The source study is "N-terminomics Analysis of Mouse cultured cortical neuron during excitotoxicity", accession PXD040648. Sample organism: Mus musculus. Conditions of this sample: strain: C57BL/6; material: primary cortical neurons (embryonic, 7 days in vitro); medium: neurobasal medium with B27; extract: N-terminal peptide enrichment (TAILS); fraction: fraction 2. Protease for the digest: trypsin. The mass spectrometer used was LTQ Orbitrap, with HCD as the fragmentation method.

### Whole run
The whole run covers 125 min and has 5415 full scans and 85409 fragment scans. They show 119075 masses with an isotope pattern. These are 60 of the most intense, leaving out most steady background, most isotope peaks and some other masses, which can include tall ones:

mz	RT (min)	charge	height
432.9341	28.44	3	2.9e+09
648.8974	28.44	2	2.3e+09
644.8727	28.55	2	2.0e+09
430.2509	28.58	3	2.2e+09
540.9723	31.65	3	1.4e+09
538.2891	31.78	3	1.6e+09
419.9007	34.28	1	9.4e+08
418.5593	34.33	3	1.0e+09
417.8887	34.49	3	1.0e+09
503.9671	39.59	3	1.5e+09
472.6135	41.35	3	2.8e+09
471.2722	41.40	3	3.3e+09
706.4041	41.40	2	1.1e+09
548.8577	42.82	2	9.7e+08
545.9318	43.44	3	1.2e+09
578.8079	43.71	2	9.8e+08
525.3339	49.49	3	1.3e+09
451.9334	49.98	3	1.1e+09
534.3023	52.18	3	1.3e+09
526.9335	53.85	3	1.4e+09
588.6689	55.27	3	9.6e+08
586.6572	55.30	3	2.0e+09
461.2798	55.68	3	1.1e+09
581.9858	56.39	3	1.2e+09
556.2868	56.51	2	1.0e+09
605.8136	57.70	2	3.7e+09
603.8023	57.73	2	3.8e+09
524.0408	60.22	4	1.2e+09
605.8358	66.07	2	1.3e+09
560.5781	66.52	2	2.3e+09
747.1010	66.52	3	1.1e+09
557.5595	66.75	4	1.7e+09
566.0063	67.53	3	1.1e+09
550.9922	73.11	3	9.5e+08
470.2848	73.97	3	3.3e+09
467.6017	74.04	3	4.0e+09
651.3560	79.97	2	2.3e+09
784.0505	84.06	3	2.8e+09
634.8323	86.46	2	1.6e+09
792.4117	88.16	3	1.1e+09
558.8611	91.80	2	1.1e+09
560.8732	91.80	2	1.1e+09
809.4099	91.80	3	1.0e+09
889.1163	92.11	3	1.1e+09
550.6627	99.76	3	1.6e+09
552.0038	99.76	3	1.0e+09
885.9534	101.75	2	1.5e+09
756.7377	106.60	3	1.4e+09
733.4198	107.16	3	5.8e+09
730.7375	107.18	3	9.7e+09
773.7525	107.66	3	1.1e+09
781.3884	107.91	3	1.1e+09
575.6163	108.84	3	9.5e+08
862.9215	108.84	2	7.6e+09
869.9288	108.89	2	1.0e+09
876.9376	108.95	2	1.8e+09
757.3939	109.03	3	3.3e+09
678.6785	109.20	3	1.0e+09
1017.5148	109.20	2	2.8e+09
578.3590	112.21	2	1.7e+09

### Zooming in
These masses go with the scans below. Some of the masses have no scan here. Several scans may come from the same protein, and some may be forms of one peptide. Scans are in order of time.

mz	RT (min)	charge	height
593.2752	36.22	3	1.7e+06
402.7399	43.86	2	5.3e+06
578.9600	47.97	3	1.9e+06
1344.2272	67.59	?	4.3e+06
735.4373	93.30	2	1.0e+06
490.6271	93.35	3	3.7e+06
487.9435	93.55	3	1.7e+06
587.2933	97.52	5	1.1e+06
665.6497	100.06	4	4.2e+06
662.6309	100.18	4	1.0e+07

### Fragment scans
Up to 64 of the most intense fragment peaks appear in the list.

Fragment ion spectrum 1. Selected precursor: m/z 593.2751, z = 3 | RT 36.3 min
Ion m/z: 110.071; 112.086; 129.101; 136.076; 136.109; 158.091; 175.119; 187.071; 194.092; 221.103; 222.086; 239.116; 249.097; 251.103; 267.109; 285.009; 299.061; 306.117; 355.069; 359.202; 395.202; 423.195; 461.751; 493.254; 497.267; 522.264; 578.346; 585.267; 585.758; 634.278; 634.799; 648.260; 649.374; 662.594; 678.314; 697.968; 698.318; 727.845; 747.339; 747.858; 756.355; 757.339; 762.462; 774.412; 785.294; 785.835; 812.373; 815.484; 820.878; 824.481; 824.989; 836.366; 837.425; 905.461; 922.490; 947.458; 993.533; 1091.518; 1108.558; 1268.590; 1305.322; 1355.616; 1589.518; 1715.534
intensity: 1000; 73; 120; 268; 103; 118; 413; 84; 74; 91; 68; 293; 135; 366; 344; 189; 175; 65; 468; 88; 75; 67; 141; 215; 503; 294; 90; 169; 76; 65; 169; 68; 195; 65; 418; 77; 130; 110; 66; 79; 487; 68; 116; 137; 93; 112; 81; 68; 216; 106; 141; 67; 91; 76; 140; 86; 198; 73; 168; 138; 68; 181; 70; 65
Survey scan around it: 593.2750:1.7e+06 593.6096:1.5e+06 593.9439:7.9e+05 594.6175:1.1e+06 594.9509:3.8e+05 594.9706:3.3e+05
Peak identities: 175.119 [y1 +R], 493.254 [y4 +GNF], 649.374 [y5 +K(+28.03)], 762.462 [y6 +L], 922.490 [y7 +C(+57.02)], 461.751 [y7++], 993.533 [y8 +A], 497.267 [y8++], 1108.558 [y9 +D], 1268.590 [y10 +C(+57.02)], 634.799 [y10++], 1355.616 [y11 +S], 678.314 [y11++], 727.845 [y12++ +V], 756.355 [y13++ +G], 820.878 [y14++ +E], 267.109 [b2 +HE], 423.195 [b4 +GV], 785.294 [b7 +SC(+57.02)D], 158.091 [y1-NH3], 905.461 [y7-NH3], 1091.518 [y9-NH3], 812.373 [y14-NH3++], 249.097 [b2-H2O], 306.117 [b3-H2O], 634.278 [b11-H2O++], 239.116 [a2], 395.202 [a4], 187.071 [int(EG)], 110.071 [immonium H], 112.086 [immonium R-NH3]
Peptide call: HEGVSC(+57.02)DAC(+57.02)LK(+28.03)GNFR (0.90)
Source protein: E3 ubiquitin-protein ligase KCMF1 (Kcmf1, Q80UY2)

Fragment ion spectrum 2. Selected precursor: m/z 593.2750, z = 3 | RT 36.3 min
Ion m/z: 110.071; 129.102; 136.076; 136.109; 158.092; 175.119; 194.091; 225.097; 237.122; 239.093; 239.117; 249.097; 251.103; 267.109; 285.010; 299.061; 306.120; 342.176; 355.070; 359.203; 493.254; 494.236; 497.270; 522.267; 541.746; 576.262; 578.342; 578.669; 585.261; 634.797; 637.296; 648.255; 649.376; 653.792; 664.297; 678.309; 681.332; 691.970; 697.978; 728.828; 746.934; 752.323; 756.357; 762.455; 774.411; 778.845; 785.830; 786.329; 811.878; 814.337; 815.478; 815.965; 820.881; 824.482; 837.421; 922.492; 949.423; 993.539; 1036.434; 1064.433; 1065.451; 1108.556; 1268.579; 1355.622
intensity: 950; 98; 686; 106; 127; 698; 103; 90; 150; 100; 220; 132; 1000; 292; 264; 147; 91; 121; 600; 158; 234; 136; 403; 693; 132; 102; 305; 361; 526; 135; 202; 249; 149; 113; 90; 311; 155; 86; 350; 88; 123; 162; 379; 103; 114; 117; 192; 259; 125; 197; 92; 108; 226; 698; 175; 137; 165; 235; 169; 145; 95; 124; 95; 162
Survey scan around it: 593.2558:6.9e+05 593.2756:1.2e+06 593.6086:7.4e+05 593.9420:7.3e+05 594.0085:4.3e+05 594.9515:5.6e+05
Same precursor as scan 1 and at about the same time. The peaks in common include that scan's y8++, y9, y10, y10++, y11, y11++, y13++ and y14++.
Peak identities: 175.119 [y1 +R], 493.254 [y4 +GNF], 649.376 [y5 +K(+28.03)], 762.455 [y6 +L], 922.492 [y7 +C(+57.02)], 993.539 [y8 +A], 497.270 [y8++], 1108.556 [y9 +D], 1268.579 [y10 +C(+57.02)], 634.797 [y10++], 1355.622 [y11 +S], 678.309 [y11++], 756.357 [y13++ +GV], 820.881 [y14++ +E], 267.109 [b2 +HE], 728.828 [b13++], 158.092 [y1-NH3], 811.878 [y14-H2O++], 249.097 [b2-H2O], 306.120 [b3-H2O], 239.117 [a2], 110.071 [immonium H]
Peptide call: HEGVSC(+57.02)DAC(+57.02)LK(+28.03)GNFR (0.90)
Source protein: E3 ubiquitin-protein ligase KCMF1 (Kcmf1, Q80UY2)

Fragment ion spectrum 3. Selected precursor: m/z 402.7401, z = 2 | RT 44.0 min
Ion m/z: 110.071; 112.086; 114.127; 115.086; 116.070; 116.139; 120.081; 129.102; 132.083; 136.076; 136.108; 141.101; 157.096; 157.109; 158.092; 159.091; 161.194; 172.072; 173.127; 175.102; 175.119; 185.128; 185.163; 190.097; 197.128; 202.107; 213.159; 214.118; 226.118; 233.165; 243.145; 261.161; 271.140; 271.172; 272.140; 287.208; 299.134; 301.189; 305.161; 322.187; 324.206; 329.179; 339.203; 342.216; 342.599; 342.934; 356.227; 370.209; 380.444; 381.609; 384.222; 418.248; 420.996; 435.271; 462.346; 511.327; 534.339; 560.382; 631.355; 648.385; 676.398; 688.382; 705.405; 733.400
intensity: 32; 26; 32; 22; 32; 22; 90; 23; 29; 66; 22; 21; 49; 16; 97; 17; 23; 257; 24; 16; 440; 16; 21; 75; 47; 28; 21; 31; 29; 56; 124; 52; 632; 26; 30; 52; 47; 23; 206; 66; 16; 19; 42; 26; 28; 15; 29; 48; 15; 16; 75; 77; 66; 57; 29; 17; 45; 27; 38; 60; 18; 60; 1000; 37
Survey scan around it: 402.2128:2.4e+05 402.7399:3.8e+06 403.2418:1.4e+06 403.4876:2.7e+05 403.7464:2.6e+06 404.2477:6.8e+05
Peak identities: 175.119 [y1 +R], 322.187 [y2 +F], 435.271 [y3 +I], 534.339 [y4 +V], 648.385 [y5 +N], 705.405 [y6 +G], 157.096 [b2 +(+28.03)-AG], 271.140 [b3 +N], 370.209 [b4 +V], 157.109 [y1-H2O], 158.092 [y1-NH3], 305.161 [y2-NH3], 418.248 [y3-NH3], 631.355 [y5-NH3], 688.382 [y6-NH3], 129.102 [a2], 243.145 [a3], 342.216 [a4], 172.072 [int(GN)], 185.163 [int(VI-CO)], 213.159 [int(VI)], 214.118 [int(NV)], 233.165 [int(IF-CO)], 261.161 [int(IF)], 384.222 [int(GNVI)], 112.086 [immonium R-NH3], 120.081 [immonium F]
Peptide call: (+28.03)-AGNVIFR (0.90)
Source protein: Succinyl-CoA:3-ketoacid coenzyme A transferase 1, mitochondrial (Oxct1, Q9D0K2)

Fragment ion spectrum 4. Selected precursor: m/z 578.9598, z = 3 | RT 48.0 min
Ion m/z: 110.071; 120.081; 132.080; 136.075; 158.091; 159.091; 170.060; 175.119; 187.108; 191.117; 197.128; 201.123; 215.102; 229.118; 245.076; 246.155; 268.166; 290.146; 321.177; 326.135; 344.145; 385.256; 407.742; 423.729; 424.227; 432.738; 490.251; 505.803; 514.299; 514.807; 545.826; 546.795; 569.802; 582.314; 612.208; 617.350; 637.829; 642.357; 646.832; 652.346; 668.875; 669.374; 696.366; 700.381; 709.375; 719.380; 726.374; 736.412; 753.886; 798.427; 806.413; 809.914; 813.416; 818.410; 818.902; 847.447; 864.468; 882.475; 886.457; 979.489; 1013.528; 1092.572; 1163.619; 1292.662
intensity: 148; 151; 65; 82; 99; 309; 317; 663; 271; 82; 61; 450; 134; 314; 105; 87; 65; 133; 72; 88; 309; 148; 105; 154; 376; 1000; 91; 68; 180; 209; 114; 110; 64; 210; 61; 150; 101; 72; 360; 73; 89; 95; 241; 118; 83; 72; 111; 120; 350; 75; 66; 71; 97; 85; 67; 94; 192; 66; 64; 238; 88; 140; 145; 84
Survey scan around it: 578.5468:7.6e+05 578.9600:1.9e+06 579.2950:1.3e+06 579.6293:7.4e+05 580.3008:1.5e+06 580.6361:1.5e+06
Peak identities: 175.119 [y1 +R], 246.155 [y2 +A], 736.412 [y6], 864.468 [y7 +Q], 432.738 [y7++], 979.489 [y8 +D], 490.251 [y8++], 1092.572 [y9 +L], 546.795 [y9++], 1163.619 [y10 +A], 582.314 [y10++], 1292.662 [y11 +E], 646.832 [y11++], 696.366 [y12++ +V], 753.886 [y13++ +D], 818.410 [y14++ +E], 229.118 [b2 +VE], 344.145 [b3 +D], 158.091 [y1-NH3], 719.380 [y6-NH3], 847.447 [y7-NH3], 424.227 [y7-NH3++], 637.829 [y11-H2O++], 326.135 [b3-H2O], 201.123 [a2], 187.108 [int(DV-CO)], 215.102 [int(DV)], 245.076 [int(ED)], 136.075 [immonium Y]
Peptide call: VEDVEALDQK(+28.03)GYNAR (0.85)
Source protein: Glycogen phosphorylase, brain form (Pygb, Q8CI94)

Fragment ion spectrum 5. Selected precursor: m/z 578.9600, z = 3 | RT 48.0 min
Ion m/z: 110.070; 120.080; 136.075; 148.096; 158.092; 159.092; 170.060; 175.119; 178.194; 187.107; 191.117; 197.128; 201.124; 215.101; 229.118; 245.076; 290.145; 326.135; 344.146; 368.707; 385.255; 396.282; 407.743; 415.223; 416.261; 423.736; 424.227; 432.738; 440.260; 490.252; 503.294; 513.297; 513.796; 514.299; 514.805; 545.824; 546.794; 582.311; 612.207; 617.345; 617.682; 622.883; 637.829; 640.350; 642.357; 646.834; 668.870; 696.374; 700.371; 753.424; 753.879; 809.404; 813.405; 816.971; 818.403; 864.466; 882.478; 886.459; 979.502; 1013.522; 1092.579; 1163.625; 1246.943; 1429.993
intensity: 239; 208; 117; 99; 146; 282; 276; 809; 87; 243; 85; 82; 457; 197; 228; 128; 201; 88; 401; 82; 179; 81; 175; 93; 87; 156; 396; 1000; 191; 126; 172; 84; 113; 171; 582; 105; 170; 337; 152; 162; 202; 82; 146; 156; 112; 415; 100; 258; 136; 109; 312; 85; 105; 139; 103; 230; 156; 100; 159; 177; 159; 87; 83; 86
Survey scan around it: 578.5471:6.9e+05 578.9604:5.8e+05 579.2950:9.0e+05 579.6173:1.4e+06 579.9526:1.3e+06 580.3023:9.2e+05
Same precursor as scan 4 and at about the same time. Shared peaks include that scan's y9, y9++, y10, y10++, y11++, y12++, y13++ and y14++.
Peak identities: 175.119 [y1 +R], 368.707 [y6++], 864.466 [y7 +Q], 432.738 [y7++], 979.502 [y8 +D], 490.252 [y8++], 1092.579 [y9 +L], 546.794 [y9++], 1163.625 [y10 +A], 582.311 [y10++], 646.834 [y11++ +E], 696.374 [y12++ +V], 753.879 [y13++ +D], 818.403 [y14++ +E], 229.118 [b2 +VE], 344.146 [b3 +D], 158.092 [y1-NH3], 424.227 [y7-NH3++], 637.829 [y11-H2O++], 809.404 [y14-H2O++], 326.135 [b3-H2O], 201.124 [a2], 187.107 [int(DV-CO)], 215.101 [int(DV)], 245.076 [int(ED)], 136.075 [immonium Y]
Peptide call: VEDVEALDQK(+28.03)GYNAR (0.80)
Source protein: Glycogen phosphorylase, brain form (Pygb, Q8CI94), if the peptide is right

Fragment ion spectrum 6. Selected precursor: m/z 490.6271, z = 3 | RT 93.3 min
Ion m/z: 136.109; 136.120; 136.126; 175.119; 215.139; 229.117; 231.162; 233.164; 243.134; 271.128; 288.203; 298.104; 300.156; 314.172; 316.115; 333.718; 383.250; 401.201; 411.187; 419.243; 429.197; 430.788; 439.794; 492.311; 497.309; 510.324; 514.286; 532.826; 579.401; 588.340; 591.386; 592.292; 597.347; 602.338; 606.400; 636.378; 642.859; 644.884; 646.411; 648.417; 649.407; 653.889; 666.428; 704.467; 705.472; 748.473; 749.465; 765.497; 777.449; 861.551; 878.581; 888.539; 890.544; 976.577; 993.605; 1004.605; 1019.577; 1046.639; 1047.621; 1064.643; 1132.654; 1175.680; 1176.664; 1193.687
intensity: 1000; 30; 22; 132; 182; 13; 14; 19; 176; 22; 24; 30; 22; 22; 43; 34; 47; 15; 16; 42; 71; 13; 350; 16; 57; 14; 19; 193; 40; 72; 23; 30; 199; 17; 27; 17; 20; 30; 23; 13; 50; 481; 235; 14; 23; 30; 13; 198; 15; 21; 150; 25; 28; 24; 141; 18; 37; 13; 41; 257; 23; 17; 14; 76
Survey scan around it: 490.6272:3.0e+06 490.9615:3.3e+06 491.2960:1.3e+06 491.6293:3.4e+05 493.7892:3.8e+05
Peak identities: 175.119 [y1 +R], 288.203 [y2 +L], 419.243 [y3 +M], 579.401 [y4 +K(+32.06)], 666.428 [y5 +S], 333.718 [y5++], 765.497 [y6 +V], 383.250 [y6++], 878.581 [y7 +L], 439.794 [y7++], 993.605 [y8 +D], 497.309 [y8++], 1064.643 [y9 +A], 532.826 [y9++], 1193.687 [y10 +E], 597.347 [y10++], 653.889 [y11++ +L], 592.292 [b5], 648.417 [y5-H2O], 649.407 [y5-NH3], 748.473 [y6-NH3], 861.551 [y7-NH3], 430.788 [y7-H2O++], 976.577 [y8-NH3], 1046.639 [y9-H2O], 1047.621 [y9-NH3], 1175.680 [y10-H2O], 1176.664 [y10-NH3], 588.340 [y10-H2O++], 644.884 [y11-H2O++], 136.109 [a1], 215.139 [int(LE-CO)], 229.117 [int(DL)], 243.134 [int(LE)], 298.104 [int(EAD-H2O)], 300.156 [int(ADL)], 314.172 [int(LEA)], 316.115 [int(EAD)], 429.197 [int(LEAD)]
Peptide call: (+32.06)-MLEADLVSK(+32.06)MLR (0.90)
Source protein: Tudor domain-containing protein 7 (Tdrd7, Q8K1H1)

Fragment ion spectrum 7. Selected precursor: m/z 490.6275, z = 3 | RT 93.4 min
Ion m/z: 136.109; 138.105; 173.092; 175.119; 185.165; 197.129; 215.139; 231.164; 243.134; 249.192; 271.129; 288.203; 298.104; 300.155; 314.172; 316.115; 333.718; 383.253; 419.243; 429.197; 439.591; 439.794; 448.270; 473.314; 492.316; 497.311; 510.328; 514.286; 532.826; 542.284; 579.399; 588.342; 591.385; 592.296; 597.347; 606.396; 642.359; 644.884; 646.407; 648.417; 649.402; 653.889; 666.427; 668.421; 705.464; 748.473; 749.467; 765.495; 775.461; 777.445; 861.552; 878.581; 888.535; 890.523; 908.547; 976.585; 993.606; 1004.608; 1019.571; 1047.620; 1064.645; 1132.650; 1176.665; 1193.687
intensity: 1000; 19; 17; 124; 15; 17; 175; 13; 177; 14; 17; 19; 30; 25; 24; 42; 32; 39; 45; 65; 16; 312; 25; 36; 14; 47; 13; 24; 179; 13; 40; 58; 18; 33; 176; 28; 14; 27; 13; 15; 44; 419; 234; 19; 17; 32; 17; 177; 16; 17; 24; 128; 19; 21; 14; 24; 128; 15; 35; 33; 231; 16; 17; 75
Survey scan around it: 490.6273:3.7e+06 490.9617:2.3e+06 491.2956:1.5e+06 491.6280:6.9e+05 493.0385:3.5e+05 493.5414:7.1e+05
The same precursor as scan 6 and at about the same time. Shared peaks include scan 6's y7++, y8, y8++, y9, y9++, y10, y10++ and y11++.
Peak identities: 175.119 [y1 +R], 288.203 [y2 +L], 419.243 [y3 +M], 579.399 [y4 +K(+32.06)], 666.427 [y5 +S], 333.718 [y5++], 765.495 [y6 +V], 383.253 [y6++], 878.581 [y7 +L], 439.794 [y7++], 993.606 [y8 +D], 497.311 [y8++], 1064.645 [y9 +A], 532.826 [y9++], 1193.687 [y10 +E], 597.347 [y10++], 653.889 [y11++ +L], 592.296 [b5], 648.417 [y5-H2O], 649.402 [y5-NH3], 748.473 [y6-NH3], 861.552 [y7-NH3], 976.585 [y8-NH3], 1047.620 [y9-NH3], 1176.665 [y10-NH3], 588.342 [y10-H2O++], 644.884 [y11-H2O++], 136.109 [a1], 249.192 [a2], 215.139 [int(LE-CO)], 243.134 [int(LE)], 298.104 [int(EAD-H2O)], 300.155 [int(ADL)], 314.172 [int(LEA)], 316.115 [int(EAD)], 429.197 [int(LEAD)], 492.316 [int(SK(+32.06)ML)]
Peptide call: (+32.06)-MLEADLVSK(+32.06)MLR (0.90)
Source protein: Tudor domain-containing protein 7 (Tdrd7, Q8K1H1)

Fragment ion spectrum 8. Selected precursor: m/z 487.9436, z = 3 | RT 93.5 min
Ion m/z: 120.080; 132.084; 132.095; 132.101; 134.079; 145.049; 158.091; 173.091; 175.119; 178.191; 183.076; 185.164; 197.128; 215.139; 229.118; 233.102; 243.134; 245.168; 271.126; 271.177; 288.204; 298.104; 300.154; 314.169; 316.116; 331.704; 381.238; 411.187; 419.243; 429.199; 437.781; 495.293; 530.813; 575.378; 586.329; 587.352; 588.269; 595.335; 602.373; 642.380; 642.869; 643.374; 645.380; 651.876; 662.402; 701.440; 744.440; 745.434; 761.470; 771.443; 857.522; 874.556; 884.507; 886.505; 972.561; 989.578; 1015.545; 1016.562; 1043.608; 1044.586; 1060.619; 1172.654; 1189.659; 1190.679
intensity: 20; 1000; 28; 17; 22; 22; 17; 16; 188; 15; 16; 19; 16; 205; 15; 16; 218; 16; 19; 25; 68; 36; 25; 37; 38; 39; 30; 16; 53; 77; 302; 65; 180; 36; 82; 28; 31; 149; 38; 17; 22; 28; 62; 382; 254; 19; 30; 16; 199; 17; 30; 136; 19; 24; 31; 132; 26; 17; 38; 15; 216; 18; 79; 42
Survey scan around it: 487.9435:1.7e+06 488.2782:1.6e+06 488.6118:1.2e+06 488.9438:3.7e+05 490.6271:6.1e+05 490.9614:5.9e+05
Relative to scan 6, this peptide measures about 8.05 Da lighter. Recurring here: that scan's y1, y2 and y3.
Peak identities: 175.119 [y1 +R], 288.204 [y2 +L], 419.243 [y3 +M], 662.402 [y5 +SK(+28.03)], 331.704 [y5++], 761.470 [y6 +V], 381.238 [y6++], 874.556 [y7 +L], 437.781 [y7++], 989.578 [y8 +D], 495.293 [y8++], 1060.619 [y9 +A], 530.813 [y9++], 1189.659 [y10 +E], 595.335 [y10++], 651.876 [y11++ +L], 588.269 [b5], 158.091 [y1-NH3], 271.177 [y2-NH3], 645.380 [y5-NH3], 744.440 [y6-NH3], 857.522 [y7-NH3], 972.561 [y8-NH3], 586.329 [y10-H2O++], 642.869 [y11-H2O++], 132.084 [a1], 245.168 [a2], 215.139 [int(LE-CO)], 229.118 [int(DL)], 243.134 [int(LE)], 298.104 [int(EAD-H2O)], 300.154 [int(ADL)], 314.169 [int(LEA)], 316.116 [int(EAD)], 429.199 [int(LEAD)], 643.374 [y11-H2O++ M+1]
Peptide call: (+28.03)-MLEADLVSK(+28.03)MLR (0.90)
Source protein: Tudor domain-containing protein 7 (Tdrd7, Q8K1H1)

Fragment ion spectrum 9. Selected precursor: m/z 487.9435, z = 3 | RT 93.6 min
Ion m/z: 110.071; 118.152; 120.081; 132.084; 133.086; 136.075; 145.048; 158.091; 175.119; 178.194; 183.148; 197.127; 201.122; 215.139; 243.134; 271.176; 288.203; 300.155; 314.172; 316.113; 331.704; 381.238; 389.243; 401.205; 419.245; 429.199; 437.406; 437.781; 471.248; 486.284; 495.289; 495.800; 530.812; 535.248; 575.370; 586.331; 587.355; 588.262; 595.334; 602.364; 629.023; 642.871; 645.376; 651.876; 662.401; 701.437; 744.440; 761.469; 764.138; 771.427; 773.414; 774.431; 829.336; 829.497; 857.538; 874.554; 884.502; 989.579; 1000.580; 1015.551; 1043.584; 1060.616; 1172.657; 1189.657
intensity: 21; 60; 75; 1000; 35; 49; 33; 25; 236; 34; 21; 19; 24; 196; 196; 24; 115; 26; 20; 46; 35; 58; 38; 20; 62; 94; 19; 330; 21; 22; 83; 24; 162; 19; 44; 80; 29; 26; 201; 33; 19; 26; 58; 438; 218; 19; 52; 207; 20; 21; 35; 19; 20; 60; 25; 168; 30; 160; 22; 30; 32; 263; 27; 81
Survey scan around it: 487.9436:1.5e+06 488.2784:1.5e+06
Same precursor as scan 8 and at about the same time. Recurring here: that scan's y7++, y8, y8++, y9, y9++, y10, y10++ and y11++.
Peak identities: 175.119 [y1 +R], 288.203 [y2 +L], 419.245 [y3 +M], 575.370 [y4 +K(+28.03)], 662.401 [y5 +S], 331.704 [y5++], 761.469 [y6 +V], 381.238 [y6++], 874.554 [y7 +L], 437.781 [y7++], 989.579 [y8 +D], 495.289 [y8++], 1060.616 [y9 +A], 530.812 [y9++], 1189.657 [y10 +E], 595.334 [y10++], 651.876 [y11++ +L], 1043.584 [b9], 158.091 [y1-NH3], 271.176 [y2-NH3], 645.376 [y5-NH3], 744.440 [y6-NH3], 486.284 [y8-H2O++], 586.331 [y10-H2O++], 642.871 [y11-H2O++], 132.084 [a1], 215.139 [int(LE-CO)], 243.134 [int(LE)], 300.155 [int(ADL)], 314.172 [int(LEA)], 316.113 [int(EAD)], 429.199 [int(LEAD)], 133.086 [a1 M+1]
Peptide call: (+28.03)-MLEADLVSK(+28.03)MLR (0.90)
Source protein: Tudor domain-containing protein 7 (Tdrd7, Q8K1H1)

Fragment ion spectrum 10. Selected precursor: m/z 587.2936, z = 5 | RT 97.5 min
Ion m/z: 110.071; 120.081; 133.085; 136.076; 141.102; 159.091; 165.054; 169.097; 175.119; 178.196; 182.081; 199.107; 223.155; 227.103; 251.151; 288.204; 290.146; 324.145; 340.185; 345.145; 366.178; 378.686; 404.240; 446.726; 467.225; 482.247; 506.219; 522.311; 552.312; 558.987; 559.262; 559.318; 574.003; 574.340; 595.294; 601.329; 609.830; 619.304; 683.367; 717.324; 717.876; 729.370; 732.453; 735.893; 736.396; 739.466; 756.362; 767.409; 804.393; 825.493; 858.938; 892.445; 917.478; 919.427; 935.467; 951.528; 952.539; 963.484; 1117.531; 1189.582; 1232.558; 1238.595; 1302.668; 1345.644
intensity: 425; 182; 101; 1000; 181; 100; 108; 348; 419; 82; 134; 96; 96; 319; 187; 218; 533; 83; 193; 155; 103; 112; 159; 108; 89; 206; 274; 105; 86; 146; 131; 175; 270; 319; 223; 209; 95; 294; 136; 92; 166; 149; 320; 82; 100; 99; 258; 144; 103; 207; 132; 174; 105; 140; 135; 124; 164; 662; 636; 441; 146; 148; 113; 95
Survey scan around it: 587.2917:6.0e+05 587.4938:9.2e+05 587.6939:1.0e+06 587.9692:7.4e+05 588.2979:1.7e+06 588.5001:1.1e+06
Peak identities: 175.119 [y1 +R], 290.146 [y2 +D], 506.219 [y4 +TD], 619.304 [y5 +I], 756.362 [y6 +H], 378.686 [y6++], 919.427 [y7 +Y], 1117.531 [y9 +PT], 559.262 [y9++], 1232.558 [y10 +D], 1345.644 [y11 +L], 552.312 [b6], 366.178 [int(DLH)], 467.225 [int(TDLH)], 110.071 [immonium H], 120.081 [immonium F], 136.076 [immonium Y], 159.091 [immonium W]
Peptide call: (+28.03)-APAVGQFWHVTDLHLDPTYHITDDR (0.40)
Source protein: Cyclic GMP-AMP phosphodiesterase SMPDL3A (Smpdl3a, P70158), if the peptide is right

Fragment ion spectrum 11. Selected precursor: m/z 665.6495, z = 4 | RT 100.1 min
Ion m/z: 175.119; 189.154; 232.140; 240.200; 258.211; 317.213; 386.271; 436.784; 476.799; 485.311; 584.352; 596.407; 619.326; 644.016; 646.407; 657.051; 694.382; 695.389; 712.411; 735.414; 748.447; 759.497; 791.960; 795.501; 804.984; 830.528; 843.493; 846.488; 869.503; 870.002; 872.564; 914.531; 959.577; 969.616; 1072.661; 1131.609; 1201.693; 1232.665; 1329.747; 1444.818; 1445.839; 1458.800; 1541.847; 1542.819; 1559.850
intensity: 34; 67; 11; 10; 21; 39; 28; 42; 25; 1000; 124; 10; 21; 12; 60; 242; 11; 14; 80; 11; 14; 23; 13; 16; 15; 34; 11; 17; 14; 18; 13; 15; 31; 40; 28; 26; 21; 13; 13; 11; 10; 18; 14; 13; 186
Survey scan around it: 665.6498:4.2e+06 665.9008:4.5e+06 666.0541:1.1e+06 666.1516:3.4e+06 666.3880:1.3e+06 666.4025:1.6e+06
Peak identities: 175.119 [y1 +R], 584.352 [y5], 712.411 [y6 +Q], 872.564 [y7 +K(+32.06)], 436.784 [y7++], 969.616 [y8 +P], 485.311 [y8++], 843.493 [y22+++], 619.326 [b5], 695.389 [y6-NH3], 476.799 [y8-NH3++], 258.211 [int(PK(+32.06))], 386.271 [int(PK(+32.06)Q)], 596.407 [int(PK(+32.06)QPL)]
Peptide call: (+32.06)-VTEQEIEAIGK(+32.06)TLVDPK(+32.06)QPLQAR (0.40)
Source protein: Deoxyhypusine hydroxylase (Dohh, Q99LN9), if the peptide is right

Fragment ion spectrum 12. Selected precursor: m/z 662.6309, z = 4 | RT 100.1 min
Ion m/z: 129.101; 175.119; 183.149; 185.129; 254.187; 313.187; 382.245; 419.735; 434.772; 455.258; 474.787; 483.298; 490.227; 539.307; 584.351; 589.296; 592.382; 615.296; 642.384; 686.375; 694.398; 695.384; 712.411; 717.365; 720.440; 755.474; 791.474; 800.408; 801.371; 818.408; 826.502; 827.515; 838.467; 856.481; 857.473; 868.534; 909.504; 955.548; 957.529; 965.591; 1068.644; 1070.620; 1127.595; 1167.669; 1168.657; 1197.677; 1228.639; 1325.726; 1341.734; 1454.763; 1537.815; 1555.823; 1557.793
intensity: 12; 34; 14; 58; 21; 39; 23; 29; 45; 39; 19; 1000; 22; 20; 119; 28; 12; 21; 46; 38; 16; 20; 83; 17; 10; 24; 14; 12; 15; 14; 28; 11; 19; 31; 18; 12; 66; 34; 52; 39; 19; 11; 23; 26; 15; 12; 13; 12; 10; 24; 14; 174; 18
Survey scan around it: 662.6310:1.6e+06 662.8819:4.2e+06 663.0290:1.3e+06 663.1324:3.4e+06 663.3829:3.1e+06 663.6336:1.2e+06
Peak identities: 175.119 [y1 +R], 584.351 [y5], 712.411 [y6 +Q], 868.534 [y7 +K(+28.03)], 434.772 [y7++], 965.591 [y8 +P], 483.298 [y8++], 615.296 [b5], 695.384 [y6-NH3], 474.787 [y8-NH3++], 185.129 [int(AI)], 254.187 [int(PK(+28.03))], 313.187 [int(LQA)], 382.245 [int(PK(+28.03)Q)], 592.382 [int(PK(+28.03)QPL)], 720.440 [int(PK(+28.03)QPLQ)]
Peptide call: (+28.03)-VTEQEIEAIGK(+28.03)TLVDPK(+28.03)QPLQAR (0.40)
Source protein: Deoxyhypusine hydroxylase (Dohh, Q99LN9), if the peptide is right

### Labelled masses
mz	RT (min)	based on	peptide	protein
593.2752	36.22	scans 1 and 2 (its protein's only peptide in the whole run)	HEGVSC(+57.02)DAC(+57.02)LK(+28.03)GNFR	Kcmf1 (rests on one peptide)
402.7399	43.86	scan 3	(+28.03)-AGNVIFR	Oxct1
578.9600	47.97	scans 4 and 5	VEDVEALDQK(+28.03)GYNAR	Pygb
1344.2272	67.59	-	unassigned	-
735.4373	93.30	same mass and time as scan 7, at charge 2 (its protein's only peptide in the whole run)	(+32.06)-MLEADLVSK(+32.06)MLR	Tdrd7 (rests on one peptide)
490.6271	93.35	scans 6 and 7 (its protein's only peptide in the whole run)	(+32.06)-MLEADLVSK(+32.06)MLR	Tdrd7 (rests on one peptide)
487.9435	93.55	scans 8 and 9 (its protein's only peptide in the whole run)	(+28.03)-MLEADLVSK(+28.03)MLR	Tdrd7 (rests on one peptide)
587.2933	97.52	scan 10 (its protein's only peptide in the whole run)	(+28.03)-APAVGQFWHVTDLHLDPTYHITDDR (only a guess)	Smpdl3a, if the peptide is right (rests on one peptide)
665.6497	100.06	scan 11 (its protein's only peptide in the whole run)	(+32.06)-VTEQEIEAIGK(+32.06)TLVDPK(+32.06)QPLQAR (only a guess)	Dohh, if the peptide is right (rests on one peptide)
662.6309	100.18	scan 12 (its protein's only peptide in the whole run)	(+28.03)-VTEQEIEAIGK(+28.03)TLVDPK(+28.03)QPLQAR (only a guess)	Dohh, if the peptide is right (rests on one peptide)